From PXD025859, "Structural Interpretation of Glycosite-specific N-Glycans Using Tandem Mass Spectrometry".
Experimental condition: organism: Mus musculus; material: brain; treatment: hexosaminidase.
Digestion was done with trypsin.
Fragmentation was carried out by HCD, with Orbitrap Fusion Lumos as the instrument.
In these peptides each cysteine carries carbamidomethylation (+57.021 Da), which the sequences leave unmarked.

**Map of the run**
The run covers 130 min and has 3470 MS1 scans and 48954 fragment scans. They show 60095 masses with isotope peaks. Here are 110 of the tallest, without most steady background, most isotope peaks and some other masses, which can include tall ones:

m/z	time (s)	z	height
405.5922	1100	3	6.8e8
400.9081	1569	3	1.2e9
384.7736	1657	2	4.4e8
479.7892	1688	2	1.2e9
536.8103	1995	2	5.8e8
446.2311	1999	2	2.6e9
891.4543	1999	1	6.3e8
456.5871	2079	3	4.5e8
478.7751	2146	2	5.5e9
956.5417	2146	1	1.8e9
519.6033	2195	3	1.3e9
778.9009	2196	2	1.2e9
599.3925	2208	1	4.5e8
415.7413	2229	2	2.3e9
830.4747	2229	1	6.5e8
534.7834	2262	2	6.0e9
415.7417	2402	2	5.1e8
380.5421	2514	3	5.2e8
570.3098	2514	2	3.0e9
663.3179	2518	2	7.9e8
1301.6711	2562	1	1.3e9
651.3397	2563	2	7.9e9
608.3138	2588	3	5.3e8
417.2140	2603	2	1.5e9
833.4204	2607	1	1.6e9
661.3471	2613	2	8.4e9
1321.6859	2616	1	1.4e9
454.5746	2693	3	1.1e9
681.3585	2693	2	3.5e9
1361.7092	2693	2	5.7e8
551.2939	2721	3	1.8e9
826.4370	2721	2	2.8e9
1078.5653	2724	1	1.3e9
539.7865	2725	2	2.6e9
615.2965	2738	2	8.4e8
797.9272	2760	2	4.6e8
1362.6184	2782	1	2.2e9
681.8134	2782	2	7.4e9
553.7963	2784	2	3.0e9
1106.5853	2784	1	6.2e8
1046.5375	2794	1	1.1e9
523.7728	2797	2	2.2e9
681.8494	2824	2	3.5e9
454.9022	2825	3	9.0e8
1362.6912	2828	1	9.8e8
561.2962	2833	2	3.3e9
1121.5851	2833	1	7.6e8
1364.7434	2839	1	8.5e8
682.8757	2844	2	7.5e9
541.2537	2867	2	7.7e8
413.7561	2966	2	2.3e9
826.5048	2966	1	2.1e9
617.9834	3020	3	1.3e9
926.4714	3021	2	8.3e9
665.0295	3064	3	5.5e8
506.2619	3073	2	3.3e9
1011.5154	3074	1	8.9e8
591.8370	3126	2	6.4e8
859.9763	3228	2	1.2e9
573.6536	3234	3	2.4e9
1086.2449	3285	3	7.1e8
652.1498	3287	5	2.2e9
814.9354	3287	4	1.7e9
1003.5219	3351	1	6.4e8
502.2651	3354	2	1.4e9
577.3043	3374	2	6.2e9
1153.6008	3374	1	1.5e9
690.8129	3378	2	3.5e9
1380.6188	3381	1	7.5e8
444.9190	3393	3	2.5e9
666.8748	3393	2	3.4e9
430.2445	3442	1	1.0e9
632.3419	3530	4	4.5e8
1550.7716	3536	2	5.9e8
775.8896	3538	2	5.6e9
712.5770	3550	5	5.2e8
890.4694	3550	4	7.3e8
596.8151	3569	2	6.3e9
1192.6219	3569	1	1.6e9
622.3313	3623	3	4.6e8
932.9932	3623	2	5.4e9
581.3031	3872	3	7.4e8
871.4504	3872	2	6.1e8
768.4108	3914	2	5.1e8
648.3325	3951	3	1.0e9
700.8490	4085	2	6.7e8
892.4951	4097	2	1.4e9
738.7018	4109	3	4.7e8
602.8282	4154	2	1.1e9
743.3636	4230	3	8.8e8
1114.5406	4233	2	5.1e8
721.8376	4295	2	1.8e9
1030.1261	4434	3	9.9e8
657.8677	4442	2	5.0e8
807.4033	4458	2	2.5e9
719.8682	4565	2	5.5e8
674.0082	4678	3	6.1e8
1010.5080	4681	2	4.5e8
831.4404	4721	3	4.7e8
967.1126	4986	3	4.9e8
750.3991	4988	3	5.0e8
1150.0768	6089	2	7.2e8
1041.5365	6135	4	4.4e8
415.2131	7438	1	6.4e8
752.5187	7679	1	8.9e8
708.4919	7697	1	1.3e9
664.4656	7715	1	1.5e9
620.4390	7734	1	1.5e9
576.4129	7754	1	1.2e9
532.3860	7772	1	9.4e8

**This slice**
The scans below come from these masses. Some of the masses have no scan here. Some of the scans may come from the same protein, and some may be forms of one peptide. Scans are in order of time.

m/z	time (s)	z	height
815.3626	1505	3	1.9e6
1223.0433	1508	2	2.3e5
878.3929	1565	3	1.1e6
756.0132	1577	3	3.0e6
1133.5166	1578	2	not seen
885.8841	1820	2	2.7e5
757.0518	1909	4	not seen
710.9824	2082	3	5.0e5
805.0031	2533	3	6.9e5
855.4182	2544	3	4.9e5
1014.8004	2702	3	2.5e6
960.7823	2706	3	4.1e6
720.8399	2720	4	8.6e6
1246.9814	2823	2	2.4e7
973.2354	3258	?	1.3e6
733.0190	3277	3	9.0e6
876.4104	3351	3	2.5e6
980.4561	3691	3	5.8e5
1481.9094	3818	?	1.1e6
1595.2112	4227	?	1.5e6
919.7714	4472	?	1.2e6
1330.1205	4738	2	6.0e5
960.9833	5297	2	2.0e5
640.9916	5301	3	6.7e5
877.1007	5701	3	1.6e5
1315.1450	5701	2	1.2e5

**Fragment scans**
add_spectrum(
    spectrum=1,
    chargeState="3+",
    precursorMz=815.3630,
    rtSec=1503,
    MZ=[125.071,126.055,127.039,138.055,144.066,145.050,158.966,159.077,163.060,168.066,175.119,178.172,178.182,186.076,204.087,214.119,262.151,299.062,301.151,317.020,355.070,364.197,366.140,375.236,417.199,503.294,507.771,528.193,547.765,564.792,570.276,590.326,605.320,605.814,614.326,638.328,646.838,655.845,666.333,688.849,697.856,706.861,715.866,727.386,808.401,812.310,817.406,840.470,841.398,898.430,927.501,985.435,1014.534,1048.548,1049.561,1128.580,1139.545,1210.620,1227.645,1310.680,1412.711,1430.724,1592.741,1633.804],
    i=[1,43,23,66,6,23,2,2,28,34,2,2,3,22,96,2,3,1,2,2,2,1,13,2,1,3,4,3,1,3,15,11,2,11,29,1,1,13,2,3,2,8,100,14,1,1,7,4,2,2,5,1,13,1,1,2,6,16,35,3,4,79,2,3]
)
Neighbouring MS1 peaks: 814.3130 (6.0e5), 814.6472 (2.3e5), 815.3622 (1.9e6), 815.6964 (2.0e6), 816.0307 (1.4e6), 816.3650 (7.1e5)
Best hit: VN[Glycan:HexNAc2Hex5]SSLHSQISR (prob. 0.90)
Source protein: Laminin subunit gamma-1 (Lamc1, P02468)
Fragment matches: 138.055 HexNAc fragment oxonium, 144.066 HexNAc fragment oxonium, 168.066 HexNAc-2H2O oxonium, 175.119 y1+, 186.076 HexNAc-H2O oxonium, 204.087 HexNAc oxonium, 214.119 b2+, 262.151 y2+, 301.151 b3+, 364.197 y6++, 366.140 HexHexNAc oxonium, 375.236 y3+, 503.294 y4+, 507.771 y9++, 528.193 Hex2HexNAc oxonium, 564.792 y10++, 590.326 y5+, 614.326 Y0++, 638.328 b6+, 715.866 Y1++, 727.386 y6+, 817.406 Y2++, 840.470 y7+, 898.430 Y3++, 927.501 y8+, 1014.534 y9+, 1128.580 y10+, 1227.645 Y0+, 1430.724 Y1+, 1633.804 Y2+

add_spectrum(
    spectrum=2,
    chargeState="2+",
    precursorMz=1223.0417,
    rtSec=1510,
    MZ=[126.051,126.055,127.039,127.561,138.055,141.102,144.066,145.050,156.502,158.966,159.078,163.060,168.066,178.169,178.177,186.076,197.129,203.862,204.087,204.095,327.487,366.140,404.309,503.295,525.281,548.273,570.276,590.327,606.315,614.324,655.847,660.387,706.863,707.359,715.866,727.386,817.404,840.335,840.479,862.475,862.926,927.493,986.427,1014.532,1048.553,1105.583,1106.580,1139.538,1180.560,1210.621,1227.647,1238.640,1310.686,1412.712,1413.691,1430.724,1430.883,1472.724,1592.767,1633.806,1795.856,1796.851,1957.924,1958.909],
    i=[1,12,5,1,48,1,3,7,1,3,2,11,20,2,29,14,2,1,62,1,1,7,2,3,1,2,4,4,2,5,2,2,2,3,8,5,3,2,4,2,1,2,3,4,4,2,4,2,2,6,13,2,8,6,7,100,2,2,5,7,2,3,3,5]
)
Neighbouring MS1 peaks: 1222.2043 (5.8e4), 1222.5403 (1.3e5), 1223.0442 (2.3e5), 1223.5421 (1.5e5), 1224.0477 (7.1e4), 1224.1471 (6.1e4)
Best hit: VN[Glycan:HexNAc2Hex5]SSLHSQISR as its M+1 isotope (prob. 0.90)
Source protein: Laminin subunit gamma-1 (Lamc1, P02468)
Fragment matches: 138.055 HexNAc fragment oxonium, 144.066 HexNAc fragment oxonium, 168.066 HexNAc-2H2O oxonium, 186.076 HexNAc-H2O oxonium, 204.087 HexNAc oxonium, 366.140 HexHexNAc oxonium, 503.295 y4+, 590.327 y5+, 614.324 Y0++, 715.866 Y1++, 727.386 y6+, 817.404 Y2++, 840.479 y7+, 927.493 y8+, 1014.532 y9+, 1227.647 Y0+, 1430.724 Y1+, 1633.806 Y2+, 1795.856 Y3+, 1796.851 Y3+ isotope, 1957.924 Y4+

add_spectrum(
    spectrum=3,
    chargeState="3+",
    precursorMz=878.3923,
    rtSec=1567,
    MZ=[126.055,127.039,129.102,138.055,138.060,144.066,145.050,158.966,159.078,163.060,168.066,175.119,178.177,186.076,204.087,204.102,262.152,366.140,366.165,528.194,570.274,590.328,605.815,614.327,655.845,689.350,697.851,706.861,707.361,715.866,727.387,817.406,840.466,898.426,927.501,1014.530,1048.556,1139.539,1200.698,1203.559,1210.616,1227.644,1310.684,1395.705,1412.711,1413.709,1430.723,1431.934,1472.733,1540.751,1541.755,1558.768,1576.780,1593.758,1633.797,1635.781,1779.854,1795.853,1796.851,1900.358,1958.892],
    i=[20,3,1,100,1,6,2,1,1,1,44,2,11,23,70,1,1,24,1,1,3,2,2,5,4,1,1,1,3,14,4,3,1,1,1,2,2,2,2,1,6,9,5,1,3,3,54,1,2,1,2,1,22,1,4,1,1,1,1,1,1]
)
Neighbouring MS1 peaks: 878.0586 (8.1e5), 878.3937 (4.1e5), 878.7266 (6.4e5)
Best hit: VN[Glycan:HexNAc3Hex4Fuc1]SSLHSQISR as its M+2 isotope (prob. 0.90)
Source protein: Laminin subunit gamma-1 (Lamc1, P02468)
Fragment matches: 138.055 HexNAc fragment oxonium, 144.066 HexNAc fragment oxonium, 168.066 HexNAc-2H2O oxonium, 175.119 y1+, 186.076 HexNAc-H2O oxonium, 204.087 HexNAc oxonium, 262.152 y2+, 366.140 HexHexNAc oxonium, 528.194 Hex2HexNAc oxonium, 590.328 y5+, 614.327 Y0++, 707.361 b7-H2O+, 715.866 Y1++, 727.387 y6+, 817.406 Y2++, 840.466 y7+, 898.426 Y3++, 927.501 y8+, 1014.530 y9+, 1227.644 Y0+, 1430.723 Y1+, 1576.780 Y1+Fuc+, 1633.797 Y2+, 1779.854 Y2+Fuc+, 1795.853 Y3+, 1796.851 Y3+ isotope

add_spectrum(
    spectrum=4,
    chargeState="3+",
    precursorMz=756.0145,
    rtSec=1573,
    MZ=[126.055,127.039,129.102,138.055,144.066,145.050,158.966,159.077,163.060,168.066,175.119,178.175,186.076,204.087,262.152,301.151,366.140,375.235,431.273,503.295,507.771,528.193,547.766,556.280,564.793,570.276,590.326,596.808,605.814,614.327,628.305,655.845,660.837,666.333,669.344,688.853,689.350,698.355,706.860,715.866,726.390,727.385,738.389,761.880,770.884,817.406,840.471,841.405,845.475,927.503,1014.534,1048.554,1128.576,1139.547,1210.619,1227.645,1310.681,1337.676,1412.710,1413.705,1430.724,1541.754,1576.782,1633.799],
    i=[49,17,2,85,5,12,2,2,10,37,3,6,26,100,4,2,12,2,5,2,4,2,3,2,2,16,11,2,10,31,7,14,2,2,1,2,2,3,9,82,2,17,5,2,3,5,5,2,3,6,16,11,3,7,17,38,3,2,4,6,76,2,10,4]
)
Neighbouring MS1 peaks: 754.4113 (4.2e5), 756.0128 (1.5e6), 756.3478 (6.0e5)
Best hit: VN[Glycan:HexNAc2Hex3Fuc1]SSLHSQISR (prob. 0.90)
Source protein: Laminin subunit gamma-1 (Lamc1, P02468)
Fragment matches: 138.055 HexNAc fragment oxonium, 144.066 HexNAc fragment oxonium, 168.066 HexNAc-2H2O oxonium, 175.119 y1+, 186.076 HexNAc-H2O oxonium, 204.087 HexNAc oxonium, 262.152 y2+, 301.151 b3+, 366.140 HexHexNAc oxonium, 375.235 y3+, 503.295 y4+, 507.771 y9++, 528.193 Hex2HexNAc oxonium, 556.280 y10-NH3++, 564.793 y10++, 590.326 y5+, 614.327 Y0++, 715.866 Y1++, 727.385 y6+, 817.406 Y2++, 840.471 y7+, 927.503 y8+, 1014.534 y9+, 1128.576 y10+, 1227.645 Y0+, 1430.724 Y1+, 1576.782 Y1+Fuc+, 1633.799 Y2+

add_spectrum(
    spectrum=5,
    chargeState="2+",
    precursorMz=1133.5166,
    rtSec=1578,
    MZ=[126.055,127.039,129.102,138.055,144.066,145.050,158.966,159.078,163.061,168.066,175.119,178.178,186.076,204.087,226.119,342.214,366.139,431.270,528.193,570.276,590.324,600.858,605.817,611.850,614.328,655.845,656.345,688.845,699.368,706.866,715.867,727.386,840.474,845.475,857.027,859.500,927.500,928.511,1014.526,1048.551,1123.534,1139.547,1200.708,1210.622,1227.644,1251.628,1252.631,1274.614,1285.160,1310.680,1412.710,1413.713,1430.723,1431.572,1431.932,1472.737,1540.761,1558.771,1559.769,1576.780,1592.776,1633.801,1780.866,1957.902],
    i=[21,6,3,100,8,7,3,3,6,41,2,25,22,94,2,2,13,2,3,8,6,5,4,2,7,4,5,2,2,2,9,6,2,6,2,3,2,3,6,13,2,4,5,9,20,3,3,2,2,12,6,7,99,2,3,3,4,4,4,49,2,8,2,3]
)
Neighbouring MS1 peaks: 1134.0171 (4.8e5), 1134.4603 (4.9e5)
Best hit: VN[Glycan:HexNAc2Hex3Fuc1]SSLHSQISR (prob. 0.90)
Source protein: Laminin subunit gamma-1 (Lamc1, P02468)
Fragment matches: 138.055 HexNAc fragment oxonium, 144.066 HexNAc fragment oxonium, 168.066 HexNAc-2H2O oxonium, 175.119 y1+, 186.076 HexNAc-H2O oxonium, 204.087 HexNAc oxonium, 366.139 HexHexNAc oxonium, 528.193 Hex2HexNAc oxonium, 590.324 y5+, 614.328 Y0++, 715.867 Y1++, 727.386 y6+, 840.474 y7+, 927.500 y8+, 1014.526 y9+, 1227.644 Y0+, 1430.723 Y1+, 1576.780 Y1+Fuc+, 1633.801 Y2+, 1957.902 Y4+

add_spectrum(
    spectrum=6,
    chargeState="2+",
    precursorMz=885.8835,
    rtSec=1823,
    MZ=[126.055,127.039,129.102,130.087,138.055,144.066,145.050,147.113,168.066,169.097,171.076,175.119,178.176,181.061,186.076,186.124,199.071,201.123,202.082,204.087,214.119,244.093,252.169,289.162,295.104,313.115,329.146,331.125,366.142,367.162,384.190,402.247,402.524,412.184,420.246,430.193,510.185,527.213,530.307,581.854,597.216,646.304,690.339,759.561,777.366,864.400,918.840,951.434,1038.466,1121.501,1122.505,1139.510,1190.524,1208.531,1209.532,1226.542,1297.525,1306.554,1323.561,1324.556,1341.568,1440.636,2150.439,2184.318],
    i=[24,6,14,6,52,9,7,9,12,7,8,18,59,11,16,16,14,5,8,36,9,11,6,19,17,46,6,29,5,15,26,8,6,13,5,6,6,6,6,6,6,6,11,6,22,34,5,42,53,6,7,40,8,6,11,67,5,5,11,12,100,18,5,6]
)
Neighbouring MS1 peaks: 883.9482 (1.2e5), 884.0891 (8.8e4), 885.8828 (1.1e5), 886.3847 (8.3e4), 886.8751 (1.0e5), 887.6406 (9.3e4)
Best hit: ESNVDSTSSSSCQINR (prob. 0.99)
Source protein: Striatin (Strn, O55106)
Fragment matches: 175.119 y1+, 186.124 int NV-CO, 199.071 b2-H2O+, 202.082 int SN, 214.119 int NV, 289.162 y2+, 313.115 b3-H2O+, 329.146 int NVD, 331.125 b3+, 402.247 y3+, 412.184 b4-H2O+, 430.193 b4+, 527.213 b5-H2O+, 530.307 y4+, 690.339 y5+, 777.366 y6+, 864.400 y7+, 951.434 y8+, 1038.466 y9+, 1121.501 y10-H2O+, 1122.505 y10-H2O+ isotope, 1139.510 y10+, 1208.531 y11-H2O+, 1226.542 y11+, 1323.561 y12-H2O+, 1324.556 y12-NH3+, 1341.568 y12+, 1440.636 y13+

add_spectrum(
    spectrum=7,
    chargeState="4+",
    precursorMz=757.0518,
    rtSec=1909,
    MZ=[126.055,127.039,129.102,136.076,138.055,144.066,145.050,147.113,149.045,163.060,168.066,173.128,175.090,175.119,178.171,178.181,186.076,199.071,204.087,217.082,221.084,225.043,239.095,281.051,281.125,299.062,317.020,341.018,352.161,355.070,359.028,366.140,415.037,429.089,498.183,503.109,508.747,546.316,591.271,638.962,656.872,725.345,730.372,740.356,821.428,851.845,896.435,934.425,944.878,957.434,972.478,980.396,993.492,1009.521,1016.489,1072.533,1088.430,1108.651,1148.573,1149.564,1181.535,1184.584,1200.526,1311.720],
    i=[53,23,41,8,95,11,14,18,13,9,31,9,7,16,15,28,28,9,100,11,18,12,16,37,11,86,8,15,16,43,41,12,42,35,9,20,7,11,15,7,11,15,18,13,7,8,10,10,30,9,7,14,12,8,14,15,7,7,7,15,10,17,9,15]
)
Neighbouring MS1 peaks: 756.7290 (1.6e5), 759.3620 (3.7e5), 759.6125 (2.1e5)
Best hit: MANDSTETSEAGEEEEDHEGDSENKER (prob. 0.90)
Source protein: Synaptic vesicle membrane protein VAT-1 homolog-like (Vat1l, Q80TB8)
Fragment matches: 175.090 a2+, 175.119 y1+, 851.845 y14++, 934.425 y8+, 944.878 y16++, 980.396 y17++, 1088.430 y19++, 1200.526 y10+

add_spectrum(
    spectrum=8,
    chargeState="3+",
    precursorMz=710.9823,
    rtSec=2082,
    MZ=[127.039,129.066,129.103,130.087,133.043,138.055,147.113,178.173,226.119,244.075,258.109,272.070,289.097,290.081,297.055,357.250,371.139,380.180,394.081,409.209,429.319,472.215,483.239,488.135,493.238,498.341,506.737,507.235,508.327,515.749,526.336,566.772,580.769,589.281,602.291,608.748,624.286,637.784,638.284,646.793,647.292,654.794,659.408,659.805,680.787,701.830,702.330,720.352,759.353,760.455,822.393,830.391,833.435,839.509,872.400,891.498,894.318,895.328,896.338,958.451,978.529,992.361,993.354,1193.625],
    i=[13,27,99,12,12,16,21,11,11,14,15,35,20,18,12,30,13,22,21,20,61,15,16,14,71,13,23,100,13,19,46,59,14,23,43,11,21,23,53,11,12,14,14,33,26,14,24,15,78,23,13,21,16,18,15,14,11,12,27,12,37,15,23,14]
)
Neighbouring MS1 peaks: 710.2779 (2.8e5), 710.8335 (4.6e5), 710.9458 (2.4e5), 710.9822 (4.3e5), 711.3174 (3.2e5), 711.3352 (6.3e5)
Best hit: ECVCQTCSQSMTSSKPIK (prob. 0.90)
Source protein: Actin-binding LIM protein 3 (Ablim3, Q69ZX8)
Fragment matches: 129.103 y1-H2O+, 130.087 y1-NH3+, 133.043 imm C(cam), 147.113 y1+, 272.070 b2-H2O+, 290.081 b2+, 357.250 y3+, 371.139 b3-H2O+, 659.408 y6+, 760.455 y7+, 891.498 y8+, 978.529 y9+, 1193.625 y11+

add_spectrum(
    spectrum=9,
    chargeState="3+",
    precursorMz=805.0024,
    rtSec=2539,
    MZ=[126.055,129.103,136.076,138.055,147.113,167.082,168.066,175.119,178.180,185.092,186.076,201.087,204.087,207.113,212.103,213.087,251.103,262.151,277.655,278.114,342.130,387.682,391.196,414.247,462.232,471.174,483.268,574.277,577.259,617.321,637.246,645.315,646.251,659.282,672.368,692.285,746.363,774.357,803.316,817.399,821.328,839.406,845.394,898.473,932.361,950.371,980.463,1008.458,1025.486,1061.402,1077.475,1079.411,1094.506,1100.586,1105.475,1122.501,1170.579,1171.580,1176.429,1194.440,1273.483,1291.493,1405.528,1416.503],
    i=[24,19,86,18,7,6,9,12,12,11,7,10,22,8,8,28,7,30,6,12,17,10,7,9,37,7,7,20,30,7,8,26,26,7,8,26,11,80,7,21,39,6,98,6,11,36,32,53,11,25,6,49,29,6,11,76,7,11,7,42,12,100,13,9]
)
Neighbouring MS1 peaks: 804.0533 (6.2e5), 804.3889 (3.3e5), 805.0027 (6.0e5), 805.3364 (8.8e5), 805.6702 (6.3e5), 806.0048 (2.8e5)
Best hit: RASVCAEAYNPDEEEDDAESR (prob. 0.99)
Source protein: cAMP-dependent protein kinase type II-beta regulatory subunit (Prkar2b, P31324)
Fragment matches: 136.076 imm Y, 175.119 y1+, 185.092 int PD-CO, 201.087 int AE, 212.103 int NP, 213.087 int PD, 262.151 y2+, 278.114 int YN, 342.130 int PDE, 387.682 b7++, 391.196 y3+, 414.247 b4+, 462.232 y4+, 471.174 int PDEE, 574.277 b5+, 577.259 y5+, 617.321 a6+, 637.246 y11-H2O++, 645.315 b6+, 646.251 y11++, 659.282 b12-NH3++, 692.285 y6+, 746.363 a7+, 774.357 b7+, 803.316 y7-H2O+, 817.399 a8+, 821.328 y7+, 845.394 b8+, 932.361 y8-H2O+, 950.371 y8+, 980.463 a9+, 1008.458 b9+, 1061.402 y9-H2O+, 1079.411 y9+, 1094.506 a10+, 1105.475 b10-NH3+, 1122.501 b10+, 1176.429 y10-H2O+, 1194.440 y10+, 1273.483 y11-H2O+, 1291.493 y11+, 1405.528 y12+

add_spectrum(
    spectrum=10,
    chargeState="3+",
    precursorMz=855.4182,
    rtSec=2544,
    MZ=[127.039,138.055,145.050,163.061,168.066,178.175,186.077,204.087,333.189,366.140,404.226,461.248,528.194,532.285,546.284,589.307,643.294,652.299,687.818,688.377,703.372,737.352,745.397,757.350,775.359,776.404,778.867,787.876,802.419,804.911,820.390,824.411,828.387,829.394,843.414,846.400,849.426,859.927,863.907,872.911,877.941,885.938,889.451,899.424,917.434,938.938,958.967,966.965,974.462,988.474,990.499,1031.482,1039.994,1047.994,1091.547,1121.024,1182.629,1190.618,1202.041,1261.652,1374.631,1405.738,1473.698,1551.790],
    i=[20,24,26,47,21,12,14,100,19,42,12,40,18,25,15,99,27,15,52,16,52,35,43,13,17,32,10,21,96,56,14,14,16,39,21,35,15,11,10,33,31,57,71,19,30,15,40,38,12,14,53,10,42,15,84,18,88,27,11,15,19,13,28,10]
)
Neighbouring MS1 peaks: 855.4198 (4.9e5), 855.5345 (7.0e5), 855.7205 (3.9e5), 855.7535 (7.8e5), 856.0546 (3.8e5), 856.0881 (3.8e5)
Best hit: STAGTGASAAAAGGGGSAAVTTSGGVGAGAGTR (prob. 0.99)
Source protein: Arf-GAP with GTPase, ANK repeat and PH domain-containing protein 2 (Agap2, Q3UHD9)
Fragment matches: 333.189 y3+, 404.226 y4+, 461.248 y5+, 532.285 y6+, 589.307 y7+, 688.377 y8+, 745.397 y9+, 757.350 b10-H2O+, 775.359 b10+, 802.419 y10+, 824.411 y21++, 828.387 b11-H2O+, 846.400 b11+, 859.927 y22++, 889.451 y11+, 899.424 b12-H2O+, 917.434 b12+, 974.462 b13+, 990.499 y12+, 1031.482 b14+, 1091.547 y13+, 1190.618 y14+, 1261.652 y15+, 1374.631 b19+, 1473.698 b20+

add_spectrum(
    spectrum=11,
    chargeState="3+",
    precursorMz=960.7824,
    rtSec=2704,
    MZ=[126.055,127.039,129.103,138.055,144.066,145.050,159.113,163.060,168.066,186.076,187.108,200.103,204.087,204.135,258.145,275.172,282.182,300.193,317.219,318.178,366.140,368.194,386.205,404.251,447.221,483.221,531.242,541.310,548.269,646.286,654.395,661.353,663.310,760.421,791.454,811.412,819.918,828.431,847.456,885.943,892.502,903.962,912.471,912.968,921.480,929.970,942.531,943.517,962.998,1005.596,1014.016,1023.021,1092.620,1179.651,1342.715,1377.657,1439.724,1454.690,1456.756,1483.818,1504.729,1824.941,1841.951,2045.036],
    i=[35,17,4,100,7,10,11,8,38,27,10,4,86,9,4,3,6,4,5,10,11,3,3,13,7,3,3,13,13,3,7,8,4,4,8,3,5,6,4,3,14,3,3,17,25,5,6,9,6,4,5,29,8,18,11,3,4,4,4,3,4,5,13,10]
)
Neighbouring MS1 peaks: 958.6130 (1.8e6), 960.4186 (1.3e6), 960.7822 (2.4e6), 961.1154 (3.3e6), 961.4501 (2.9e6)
Best hit: SVAQNYSSITHLHSIGK carrying about 1038 Da of N-glycan of unsettled composition (prob. 0.90)
Source protein: Carboxypeptidase M (Cpm, Q80V42)
Fragment matches: 129.103 y1-H2O+, 138.055 HexNAc fragment oxonium, 144.066 HexNAc fragment oxonium, 159.113 y3++, 168.066 HexNAc-2H2O oxonium, 186.076 HexNAc-H2O oxonium, 187.108 b2+, 200.103 int AQ, 204.087 HexNAc oxonium, 204.135 y2+, 258.145 b3+, 300.193 y3-NH3+, 317.219 y3+, 366.140 HexHexNAc oxonium, 368.194 b4-H2O+, 386.205 b4+, 404.251 y4+, 483.221 b5-NH3+, 541.310 y5+, 646.286 b6-NH3+, 654.395 y6+, 663.310 b6+, 791.454 y7+, 819.918 b15++, 828.431 y15++, 892.502 y8+, 921.480 Y0++, 1023.021 Y1++, 1092.620 y10+, 1179.651 y11+, 1342.715 y12+, 1439.724 y13-NH3+, 1456.756 y13+, 1841.951 Y0+, 2045.036 Y1+

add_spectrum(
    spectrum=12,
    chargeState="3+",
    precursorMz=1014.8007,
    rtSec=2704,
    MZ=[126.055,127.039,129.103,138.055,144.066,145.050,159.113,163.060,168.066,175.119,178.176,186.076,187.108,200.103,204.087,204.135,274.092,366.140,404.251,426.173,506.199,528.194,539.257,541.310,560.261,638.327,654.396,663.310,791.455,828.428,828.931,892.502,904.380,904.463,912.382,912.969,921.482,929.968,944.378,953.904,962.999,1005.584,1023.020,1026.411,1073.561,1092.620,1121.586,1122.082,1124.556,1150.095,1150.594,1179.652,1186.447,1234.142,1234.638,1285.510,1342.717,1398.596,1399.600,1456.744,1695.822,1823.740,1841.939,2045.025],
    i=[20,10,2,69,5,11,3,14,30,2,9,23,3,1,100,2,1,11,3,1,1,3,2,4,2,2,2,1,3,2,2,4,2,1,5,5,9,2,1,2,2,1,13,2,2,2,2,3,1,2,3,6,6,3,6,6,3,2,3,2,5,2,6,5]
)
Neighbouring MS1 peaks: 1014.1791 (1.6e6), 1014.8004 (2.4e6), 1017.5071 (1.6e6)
Best hit: SVAQNYSSITHLHSIGK carrying about 1200 Da of N-glycan of unsettled composition (prob. 0.90)
Source protein: Carboxypeptidase M (Cpm, Q80V42)
Fragment matches: 129.103 y1-H2O+, 138.055 HexNAc fragment oxonium, 144.066 HexNAc fragment oxonium, 159.113 y3++, 168.066 HexNAc-2H2O oxonium, 186.076 HexNAc-H2O oxonium, 187.108 b2+, 200.103 int AQ, 204.087 HexNAc oxonium, 204.135 y2+, 366.140 HexHexNAc oxonium, 404.251 y4+, 528.194 Hex2HexNAc oxonium, 541.310 y5+, 654.396 y6+, 663.310 b6+, 791.455 y7+, 828.428 y15++, 828.931 y15++ isotope, 892.502 y8+, 921.482 Y0++, 1005.584 y9+, 1023.020 Y1++, 1092.620 y10+, 1124.556 Y2++, 1179.652 y11+, 1342.717 y12+, 1841.939 Y0+, 2045.025 Y1+

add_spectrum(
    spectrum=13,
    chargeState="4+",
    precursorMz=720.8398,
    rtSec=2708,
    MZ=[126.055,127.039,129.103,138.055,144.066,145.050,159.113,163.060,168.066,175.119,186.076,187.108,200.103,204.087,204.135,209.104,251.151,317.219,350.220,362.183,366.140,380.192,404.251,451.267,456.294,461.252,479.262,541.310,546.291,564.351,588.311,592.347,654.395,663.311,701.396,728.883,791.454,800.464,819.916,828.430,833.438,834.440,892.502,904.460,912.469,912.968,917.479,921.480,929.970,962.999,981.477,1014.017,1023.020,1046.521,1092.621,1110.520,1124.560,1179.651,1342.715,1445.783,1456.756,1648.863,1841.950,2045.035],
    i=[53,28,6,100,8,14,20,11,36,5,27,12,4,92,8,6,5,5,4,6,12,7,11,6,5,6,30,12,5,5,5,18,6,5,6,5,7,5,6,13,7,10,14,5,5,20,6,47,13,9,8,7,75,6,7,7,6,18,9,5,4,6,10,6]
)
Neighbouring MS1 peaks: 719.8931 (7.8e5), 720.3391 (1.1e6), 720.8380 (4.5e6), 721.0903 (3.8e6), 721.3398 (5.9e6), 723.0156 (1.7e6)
Best hit: SVAQNYSSITHLHSIGK carrying about 1038 Da of N-glycan of unsettled composition (prob. 0.90)
Source protein: Carboxypeptidase M (Cpm, Q80V42)
Fragment matches: 129.103 y1-H2O+, 138.055 HexNAc fragment oxonium, 144.066 HexNAc fragment oxonium, 159.113 y3++, 168.066 HexNAc-2H2O oxonium, 186.076 HexNAc-H2O oxonium, 187.108 b2+, 200.103 int AQ, 204.087 HexNAc oxonium, 204.135 y2+, 251.151 int HL, 317.219 y3+, 366.140 HexHexNAc oxonium, 404.251 y4+, 451.267 int LHSI, 541.310 y5+, 654.395 y6+, 663.311 b6+, 728.883 y13++, 791.454 y7+, 819.916 b15++, 828.430 y15++, 892.502 y8+, 921.480 Y0++, 1023.020 Y1++, 1092.621 y10+, 1124.560 Y2++, 1179.651 y11+, 1342.715 y12+, 1456.756 y13+, 1841.950 Y0+, 2045.035 Y1+

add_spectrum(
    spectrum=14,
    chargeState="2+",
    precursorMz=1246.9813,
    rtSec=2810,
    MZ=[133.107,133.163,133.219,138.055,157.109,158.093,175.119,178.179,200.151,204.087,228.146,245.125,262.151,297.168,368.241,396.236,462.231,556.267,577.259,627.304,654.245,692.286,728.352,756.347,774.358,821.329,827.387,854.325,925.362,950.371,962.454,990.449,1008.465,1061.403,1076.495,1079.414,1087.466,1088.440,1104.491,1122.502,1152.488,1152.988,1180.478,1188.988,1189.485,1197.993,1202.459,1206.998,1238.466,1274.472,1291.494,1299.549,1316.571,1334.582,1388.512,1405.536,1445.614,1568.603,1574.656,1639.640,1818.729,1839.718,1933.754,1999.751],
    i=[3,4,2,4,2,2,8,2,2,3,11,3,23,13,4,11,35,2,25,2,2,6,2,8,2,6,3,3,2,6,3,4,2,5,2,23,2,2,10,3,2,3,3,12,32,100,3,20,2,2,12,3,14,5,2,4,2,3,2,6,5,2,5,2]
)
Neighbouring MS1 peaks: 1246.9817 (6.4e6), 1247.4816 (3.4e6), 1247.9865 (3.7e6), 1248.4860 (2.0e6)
Relative to scan 9, this peptide measures about 79.96 Da heavier. Shared peaks include scan 9's y4+, y5+, y6+, y7+, y8+, y9+, y11+ and y12+. Shifted by that mass: that scan's b5+ to 654.245, b7+ to 854.325, b8+ to 925.362, b10+ to 1202.459.
Best hit: RAS[Phospho]VCAEAYNPDEEEDDAESR (prob. 0.99)
Source protein: cAMP-dependent protein kinase type II-beta regulatory subunit (Prkar2b, P31324)
Fragment matches: 157.109 y1-H2O+, 158.093 y1-NH3+, 175.119 y1+, 200.151 a2+, 228.146 b2+, 245.125 y2-NH3+, 262.151 y2+, 297.168 b3-H3PO4+, 396.236 b4-H3PO4+, 462.231 y4+, 556.267 b5-H3PO4+, 577.259 y5+, 627.304 b6-H3PO4+, 654.245 b5+, 692.286 y6+, 756.347 b7-H3PO4+, 821.329 y7+, 827.387 b8-H3PO4+, 854.325 b7+, 925.362 b8+, 950.371 y8+, 990.449 b9-H3PO4+, 1061.403 y9-H2O+, 1079.414 y9+, 1104.491 b10-H3PO4+, 1197.993 parent-H3PO4++, 1202.459 b10+, 1238.466 parent-NH3++, 1274.472 y11-NH3+, 1291.494 y11+, 1316.571 b12-H3PO4+, 1388.512 y12-NH3+, 1405.536 y12+, 1445.614 b13-H3PO4+, 1568.603 y13+, 1574.656 b14-H3PO4+, 1639.640 y14+, 1818.729 b16-H3PO4+, 1839.718 y16+, 1933.754 b17-H3PO4+, 1999.751 y17+

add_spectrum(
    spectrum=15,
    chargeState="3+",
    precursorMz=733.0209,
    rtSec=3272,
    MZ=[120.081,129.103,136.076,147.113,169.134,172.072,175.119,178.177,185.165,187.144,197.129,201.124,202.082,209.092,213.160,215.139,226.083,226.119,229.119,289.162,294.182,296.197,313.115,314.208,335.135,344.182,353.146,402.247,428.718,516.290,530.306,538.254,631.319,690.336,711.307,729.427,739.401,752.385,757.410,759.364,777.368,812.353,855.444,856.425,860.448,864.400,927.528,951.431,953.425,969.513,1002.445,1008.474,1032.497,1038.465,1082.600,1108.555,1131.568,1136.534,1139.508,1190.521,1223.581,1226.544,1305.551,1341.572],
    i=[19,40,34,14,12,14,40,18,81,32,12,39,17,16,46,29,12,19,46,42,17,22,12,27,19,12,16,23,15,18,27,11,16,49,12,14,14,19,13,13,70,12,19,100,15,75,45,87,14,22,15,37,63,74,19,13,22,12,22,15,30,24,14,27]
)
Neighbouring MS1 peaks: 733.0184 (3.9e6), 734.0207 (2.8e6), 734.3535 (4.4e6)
Relative to scan 6, this peptide measures about 426.29 Da heavier. Recurring here: that scan's y5+, y6+, y7+, y8+, y9+, y10+, y11+ and y12+. Shifted by that mass: that scan's b3+ to 757.410 (b7+ here).
Best hit: VLTLESNVDSTSSSSCQINR (prob. 0.99)
Source protein: Striatin (Strn, O55106)
Fragment matches: 175.119 y1+, 185.165 a2+, 187.144 int LT-CO, 197.129 int LT-H2O, 202.082 int SN, 213.160 b2+, 215.139 int LT, 289.162 y2+, 296.197 b3-H2O+, 314.208 b3+, 344.182 int TLE, 402.247 y3+, 530.306 y4+, 690.336 y5+, 739.401 b7-H2O+, 757.410 b7+, 759.364 y6-H2O+, 777.368 y6+, 812.353 y15-H2O++, 864.400 y7+, 951.431 y8+, 1038.465 y9+, 1139.508 y10+, 1226.544 y11+, 1341.572 y12+

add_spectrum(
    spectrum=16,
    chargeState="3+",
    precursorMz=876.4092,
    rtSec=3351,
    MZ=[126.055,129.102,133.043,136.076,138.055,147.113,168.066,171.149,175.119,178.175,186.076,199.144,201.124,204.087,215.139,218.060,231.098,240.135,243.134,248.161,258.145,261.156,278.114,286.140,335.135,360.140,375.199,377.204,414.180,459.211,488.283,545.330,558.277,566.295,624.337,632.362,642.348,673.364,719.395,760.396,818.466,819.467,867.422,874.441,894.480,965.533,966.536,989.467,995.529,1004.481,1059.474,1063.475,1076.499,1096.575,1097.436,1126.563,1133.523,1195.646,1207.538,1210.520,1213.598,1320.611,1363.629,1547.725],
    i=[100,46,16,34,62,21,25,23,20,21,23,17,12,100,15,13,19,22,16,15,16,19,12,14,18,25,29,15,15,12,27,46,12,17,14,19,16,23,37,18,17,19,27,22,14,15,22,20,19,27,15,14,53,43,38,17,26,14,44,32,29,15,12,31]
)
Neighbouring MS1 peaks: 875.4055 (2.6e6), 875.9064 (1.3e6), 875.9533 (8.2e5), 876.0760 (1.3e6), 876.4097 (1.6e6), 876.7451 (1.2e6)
Best hit: EKN[Deamidated]GLVSSCSVTGVMSDNSGQLNNK as its M+1 isotope (prob. 0.90)
Source protein: Isoform 4 of Microtubule-associated protein 4 (Map4, P27546-4) (or a close relative)
Fragment matches: 129.102 y1-H2O+, 133.043 imm C(cam), 147.113 y1+, 240.135 b2-H2O+, 258.145 b2+, 261.156 y2+, 286.140 int N[Deamidated]GL, 375.199 y3+, 488.283 y4+, 624.337 b6-H2O+, 642.348 b6+, 673.364 y6+, 760.396 y7+, 874.441 y8+, 989.467 y9+, 1059.474 y10-NH3+, 1063.475 b10+, 1076.499 y10+, 1207.538 y11+, 1320.611 b13+, 1363.629 y13+

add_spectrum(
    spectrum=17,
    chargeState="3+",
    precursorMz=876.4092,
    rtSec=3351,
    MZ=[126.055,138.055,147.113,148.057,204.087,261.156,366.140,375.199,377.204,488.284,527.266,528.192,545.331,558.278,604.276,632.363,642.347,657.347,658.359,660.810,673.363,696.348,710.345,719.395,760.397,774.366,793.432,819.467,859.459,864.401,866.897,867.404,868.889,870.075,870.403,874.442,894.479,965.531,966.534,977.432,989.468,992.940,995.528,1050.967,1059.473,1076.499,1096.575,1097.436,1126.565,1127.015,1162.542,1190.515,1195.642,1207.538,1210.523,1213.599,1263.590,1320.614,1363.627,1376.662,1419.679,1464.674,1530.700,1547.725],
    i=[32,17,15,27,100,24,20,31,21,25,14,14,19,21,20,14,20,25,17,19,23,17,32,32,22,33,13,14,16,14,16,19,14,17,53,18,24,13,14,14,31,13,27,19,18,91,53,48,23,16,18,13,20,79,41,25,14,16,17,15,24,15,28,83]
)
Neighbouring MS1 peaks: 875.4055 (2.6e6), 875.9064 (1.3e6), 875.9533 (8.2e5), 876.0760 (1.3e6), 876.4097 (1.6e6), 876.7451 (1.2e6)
Best hit: EKN[Deamidated]GLVSSCSVTGVMSDNSGQLNNK as its M+1 isotope (prob. 0.90)
Source protein: Isoform 4 of Microtubule-associated protein 4 (Map4, P27546-4) (or a close relative)
Fragment matches: 147.113 y1+, 261.156 y2+, 375.199 y3+, 488.284 y4+, 604.276 y11++, 642.347 b6+, 660.810 b13++, 673.363 y6+, 710.345 b14++, 760.397 y7+, 870.075 parent-H2O+++, 870.403 parent-NH3+++, 874.442 y8+, 977.432 b19++, 989.468 y9+, 992.940 y19++, 1059.473 y10-NH3+, 1076.499 y10+, 1162.542 b11+, 1190.515 y11-NH3+, 1207.538 y11+, 1263.590 b12+, 1320.614 b13+, 1363.627 y13+, 1419.679 b14+, 1464.674 y14+

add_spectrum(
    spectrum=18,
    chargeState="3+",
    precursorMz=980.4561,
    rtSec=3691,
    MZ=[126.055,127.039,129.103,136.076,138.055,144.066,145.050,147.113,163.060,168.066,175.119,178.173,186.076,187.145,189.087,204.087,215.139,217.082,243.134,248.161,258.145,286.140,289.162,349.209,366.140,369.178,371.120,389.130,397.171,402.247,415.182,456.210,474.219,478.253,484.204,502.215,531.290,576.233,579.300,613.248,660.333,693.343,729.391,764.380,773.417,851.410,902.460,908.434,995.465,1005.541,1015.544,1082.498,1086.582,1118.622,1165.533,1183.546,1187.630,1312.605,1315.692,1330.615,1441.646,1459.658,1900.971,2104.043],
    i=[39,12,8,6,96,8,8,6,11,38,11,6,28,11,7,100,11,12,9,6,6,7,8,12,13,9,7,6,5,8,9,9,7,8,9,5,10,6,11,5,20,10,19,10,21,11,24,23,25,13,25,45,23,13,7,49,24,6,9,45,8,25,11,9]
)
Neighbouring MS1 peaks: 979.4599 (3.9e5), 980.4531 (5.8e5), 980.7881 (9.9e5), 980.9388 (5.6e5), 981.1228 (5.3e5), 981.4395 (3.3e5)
Best hit: TLAGENQTALEIEELNR plus an N-glycan near 1038 Da; its composition is open (prob. 0.90)
Source protein: Laminin subunit gamma-1 (Lamc1, P02468)
Fragment matches: 138.055 HexNAc fragment oxonium, 144.066 HexNAc fragment oxonium, 168.066 HexNAc-2H2O oxonium, 175.119 y1+, 186.076 HexNAc-H2O oxonium, 187.145 a2+, 204.087 HexNAc oxonium, 215.139 b2+, 243.134 int LE, 289.162 y2+, 366.140 HexHexNAc oxonium, 402.247 y3+, 531.290 y4+, 660.333 y5+, 773.417 y6+, 902.460 y7+, 1015.544 y8+, 1086.582 y9+, 1187.630 y10+, 1315.692 y11+, 1900.971 Y0+, 2104.043 Y1+

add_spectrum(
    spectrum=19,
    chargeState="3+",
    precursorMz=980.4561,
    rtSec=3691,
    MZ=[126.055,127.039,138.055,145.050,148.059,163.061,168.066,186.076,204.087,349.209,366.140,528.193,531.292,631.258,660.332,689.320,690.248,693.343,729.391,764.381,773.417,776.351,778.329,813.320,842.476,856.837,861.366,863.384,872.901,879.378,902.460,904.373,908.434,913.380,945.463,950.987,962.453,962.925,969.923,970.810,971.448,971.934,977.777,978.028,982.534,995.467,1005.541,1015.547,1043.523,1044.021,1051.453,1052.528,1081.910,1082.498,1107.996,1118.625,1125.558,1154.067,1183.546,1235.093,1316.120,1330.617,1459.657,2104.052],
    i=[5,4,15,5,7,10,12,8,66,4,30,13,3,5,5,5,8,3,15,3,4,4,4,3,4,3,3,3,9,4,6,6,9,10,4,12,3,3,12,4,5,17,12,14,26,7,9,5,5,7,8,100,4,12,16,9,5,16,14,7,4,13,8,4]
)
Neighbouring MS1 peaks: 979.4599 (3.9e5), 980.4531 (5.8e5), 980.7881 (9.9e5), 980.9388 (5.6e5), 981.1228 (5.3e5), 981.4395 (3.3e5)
Best hit: TLAGEN[Glycan:HexNAc2Hex3Fuc1]QTALEIEELNR (prob. 0.90)
Source protein: Laminin subunit gamma-1 (Lamc1, P02468)
Fragment matches: 138.055 HexNAc fragment oxonium, 168.066 HexNAc-2H2O oxonium, 186.076 HexNAc-H2O oxonium, 204.087 HexNAc oxonium, 366.140 HexHexNAc oxonium, 528.193 Hex2HexNAc oxonium, 531.292 y4+, 660.332 y5+, 773.417 y6+, 902.460 y7+, 950.987 Y0++, 1015.547 y8+, 1052.528 Y1++, 1125.558 Y1+Fuc++, 1154.067 Y2++, 1235.093 Y3++, 1316.120 Y4++, 2104.052 Y1+

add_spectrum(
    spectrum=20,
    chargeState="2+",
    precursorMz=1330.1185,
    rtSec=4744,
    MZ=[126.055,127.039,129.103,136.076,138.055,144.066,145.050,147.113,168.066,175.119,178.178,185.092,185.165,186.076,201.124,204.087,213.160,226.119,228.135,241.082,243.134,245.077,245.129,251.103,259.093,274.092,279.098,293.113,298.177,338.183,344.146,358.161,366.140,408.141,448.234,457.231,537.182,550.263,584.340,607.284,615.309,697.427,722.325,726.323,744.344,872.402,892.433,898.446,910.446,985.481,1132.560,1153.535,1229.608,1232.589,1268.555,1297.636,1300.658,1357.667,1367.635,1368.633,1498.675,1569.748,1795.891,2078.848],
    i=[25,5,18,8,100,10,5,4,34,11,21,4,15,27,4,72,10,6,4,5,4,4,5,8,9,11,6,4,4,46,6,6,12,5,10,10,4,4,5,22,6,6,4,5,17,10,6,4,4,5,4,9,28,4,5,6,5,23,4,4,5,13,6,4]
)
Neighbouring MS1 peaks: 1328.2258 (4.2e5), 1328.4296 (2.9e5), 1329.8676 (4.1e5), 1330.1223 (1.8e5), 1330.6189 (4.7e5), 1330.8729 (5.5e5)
Best hit: EEQKNLTSCPDGAPFIQHGPDYR (prob. 0.99)
Source protein: Sodium/potassium-transporting ATPase subunit beta-3 (Atp1b3, P97370)
Fragment matches: 136.076 imm Y, 175.119 y1+, 226.119 int GAP, 241.082 b2-H2O+, 259.093 b2+, 338.183 y2+, 550.263 y4+, 607.284 y5+, 744.344 y6+, 872.402 y7+, 985.481 y8+, 1132.560 y9+, 1229.608 y10+, 1357.667 y12+, 1569.748 y14+

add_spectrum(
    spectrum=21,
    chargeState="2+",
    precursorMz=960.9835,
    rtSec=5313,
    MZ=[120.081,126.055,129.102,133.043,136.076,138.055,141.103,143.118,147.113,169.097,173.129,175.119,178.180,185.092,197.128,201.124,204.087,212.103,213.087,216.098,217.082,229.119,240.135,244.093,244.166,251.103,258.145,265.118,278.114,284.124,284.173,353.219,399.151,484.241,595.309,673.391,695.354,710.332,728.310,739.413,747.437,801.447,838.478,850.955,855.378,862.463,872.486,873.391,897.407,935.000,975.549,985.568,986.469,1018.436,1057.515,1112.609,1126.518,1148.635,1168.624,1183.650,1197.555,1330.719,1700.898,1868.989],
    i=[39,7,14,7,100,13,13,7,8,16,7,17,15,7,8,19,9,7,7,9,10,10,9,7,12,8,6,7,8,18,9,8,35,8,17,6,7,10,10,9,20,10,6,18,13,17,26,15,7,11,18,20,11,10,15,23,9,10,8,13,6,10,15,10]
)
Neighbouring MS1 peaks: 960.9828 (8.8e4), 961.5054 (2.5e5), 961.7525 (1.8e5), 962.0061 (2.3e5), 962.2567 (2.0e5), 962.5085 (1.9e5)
Best hit: ISFEEFCAVVGGLDIHK (prob. 0.90)
Source protein: Calcineurin subunit B type 1 (Ppp3r1, Q63810)
Fragment matches: 120.081 imm F, 129.102 y1-H2O+, 133.043 imm C(cam), 147.113 y1+, 173.129 a2+, 201.124 b2+, 284.173 y2+, 739.413 y7+, 838.478 y8+, 1168.624 y11+
Likely co-fragmented peptide: KGSITSVQAIYVPADDLTDPAPATTFAHLDATTVLSR [z=4] - 175.119 y1+, 673.391 b7+, 747.437 y7+, 801.447 b8+, 862.463 y8+, 872.486 b9+, 975.549 y9+, 985.568 b10+, 1112.609 y10+, 1148.635 b11+, 1183.650 y11+, 1330.719 y12+, 1700.898 y16+, 1868.989 y18+

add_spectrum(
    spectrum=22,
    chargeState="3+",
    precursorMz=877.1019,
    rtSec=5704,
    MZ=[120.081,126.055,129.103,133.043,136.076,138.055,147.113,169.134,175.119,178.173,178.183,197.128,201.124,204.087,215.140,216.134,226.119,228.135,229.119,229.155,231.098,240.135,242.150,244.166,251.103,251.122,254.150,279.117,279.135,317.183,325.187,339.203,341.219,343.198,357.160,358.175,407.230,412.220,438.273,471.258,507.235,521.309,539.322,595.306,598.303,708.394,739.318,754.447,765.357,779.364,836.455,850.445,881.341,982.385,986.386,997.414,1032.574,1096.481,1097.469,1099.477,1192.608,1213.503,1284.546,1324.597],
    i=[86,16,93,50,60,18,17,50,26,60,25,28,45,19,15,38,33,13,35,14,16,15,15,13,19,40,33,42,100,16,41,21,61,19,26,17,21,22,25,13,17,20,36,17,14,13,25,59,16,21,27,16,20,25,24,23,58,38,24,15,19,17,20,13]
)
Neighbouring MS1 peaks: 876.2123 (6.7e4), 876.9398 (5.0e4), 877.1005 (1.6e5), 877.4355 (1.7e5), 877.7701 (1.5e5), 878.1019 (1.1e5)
Best hit: MFMSELSGNVIDICPVGALTSKPY (prob. 0.99)
Source protein: NADH-ubiquinone oxidoreductase 75 kDa subunit, mitochondrial (Ndufs1, Q91VD9)
Fragment matches: 120.081 imm F, 133.043 imm C(cam), 136.076 imm Y, 228.135 int VGA, 242.150 int GAL, 251.122 a2+, 254.150 int PVG, 279.117 b2+, 279.135 y2+, 317.183 int TSK, 325.187 int PVGA, 341.219 int VGAL, 343.198 int GALT, 357.160 int CPV, 358.175 int SGNV, 407.230 y3+, 438.273 int PVGAL, 539.322 int PVGALT, 595.306 y5+, 708.394 y6+, 739.318 b6+, 836.455 y8+, 997.414 b9+, 1032.574 y10+, 1096.481 b10+, 1192.608 y11+, 1324.597 b12+

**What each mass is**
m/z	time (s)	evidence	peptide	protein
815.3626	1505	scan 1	VN[Glycan:HexNAc2Hex5]SSLHSQISR	Lamc1
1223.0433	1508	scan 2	VN[Glycan:HexNAc2Hex5]SSLHSQISR as its M+1 isotope	Lamc1
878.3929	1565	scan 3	VN[Glycan:HexNAc3Hex4Fuc1]SSLHSQISR as its M+2 isotope	Lamc1
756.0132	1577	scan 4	VN[Glycan:HexNAc2Hex3Fuc1]SSLHSQISR	Lamc1
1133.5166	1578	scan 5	VN[Glycan:HexNAc2Hex3Fuc1]SSLHSQISR	Lamc1
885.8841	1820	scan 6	ESNVDSTSSSSCQINR	Strn
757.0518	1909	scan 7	MANDSTETSEAGEEEEDHEGDSENKER	Vat1l
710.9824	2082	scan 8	ECVCQTCSQSMTSSKPIK	Ablim3
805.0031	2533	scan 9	RASVCAEAYNPDEEEDDAESR	Prkar2b
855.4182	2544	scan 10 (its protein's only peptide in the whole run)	STAGTGASAAAAGGGGSAAVTTSGGVGAGAGTR	Agap2 (rests on one peptide)
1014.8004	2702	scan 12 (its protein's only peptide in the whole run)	SVAQNYSSITHLHSIGK carrying about 1200 Da of N-glycan of unsettled composition	Cpm (rests on one peptide)
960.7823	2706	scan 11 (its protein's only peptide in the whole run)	SVAQNYSSITHLHSIGK plus an N-glycan near 1038 Da; its composition is open	Cpm (rests on one peptide)
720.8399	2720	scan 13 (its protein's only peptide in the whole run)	SVAQNYSSITHLHSIGK, glycosylated (about 1038 Da of glycan, composition uncertain)	Cpm (rests on one peptide)
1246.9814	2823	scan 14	RAS[Phospho]VCAEAYNPDEEEDDAESR	Prkar2b
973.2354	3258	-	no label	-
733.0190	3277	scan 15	VLTLESNVDSTSSSSCQINR	Strn
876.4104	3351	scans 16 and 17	EKN[Deamidated]GLVSSCSVTGVMSDNSGQLNNK as its M+1 isotope	Map4 (or a close relative)
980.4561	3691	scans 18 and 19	TLAGENQTALEIEELNR plus an N-glycan near 1038 Da; its composition is open	Lamc1
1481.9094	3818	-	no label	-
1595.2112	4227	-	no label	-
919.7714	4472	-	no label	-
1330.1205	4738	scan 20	EEQKNLTSCPDGAPFIQHGPDYR	Atp1b3
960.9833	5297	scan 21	ISFEEFCAVVGGLDIHK	Ppp3r1
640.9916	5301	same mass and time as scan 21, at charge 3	ISFEEFCAVVGGLDIHK	Ppp3r1
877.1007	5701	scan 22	MFMSELSGNVIDICPVGALTSKPY	Ndufs1
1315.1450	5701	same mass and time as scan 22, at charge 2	MFMSELSGNVIDICPVGALTSKPY	Ndufs1

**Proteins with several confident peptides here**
- Scans 1, 2, 3, 4, 5, 18 and 19: 2 peptides of Laminin subunit gamma-1 (Lamc1, P02468). These scans cover residues 1104-1114 and 1216-1232 of its 1607 residues.
- Scans 6 and 15: 2 peptides of Striatin (Strn, O55106). These scans cover residues 650-669 of its 780 residues.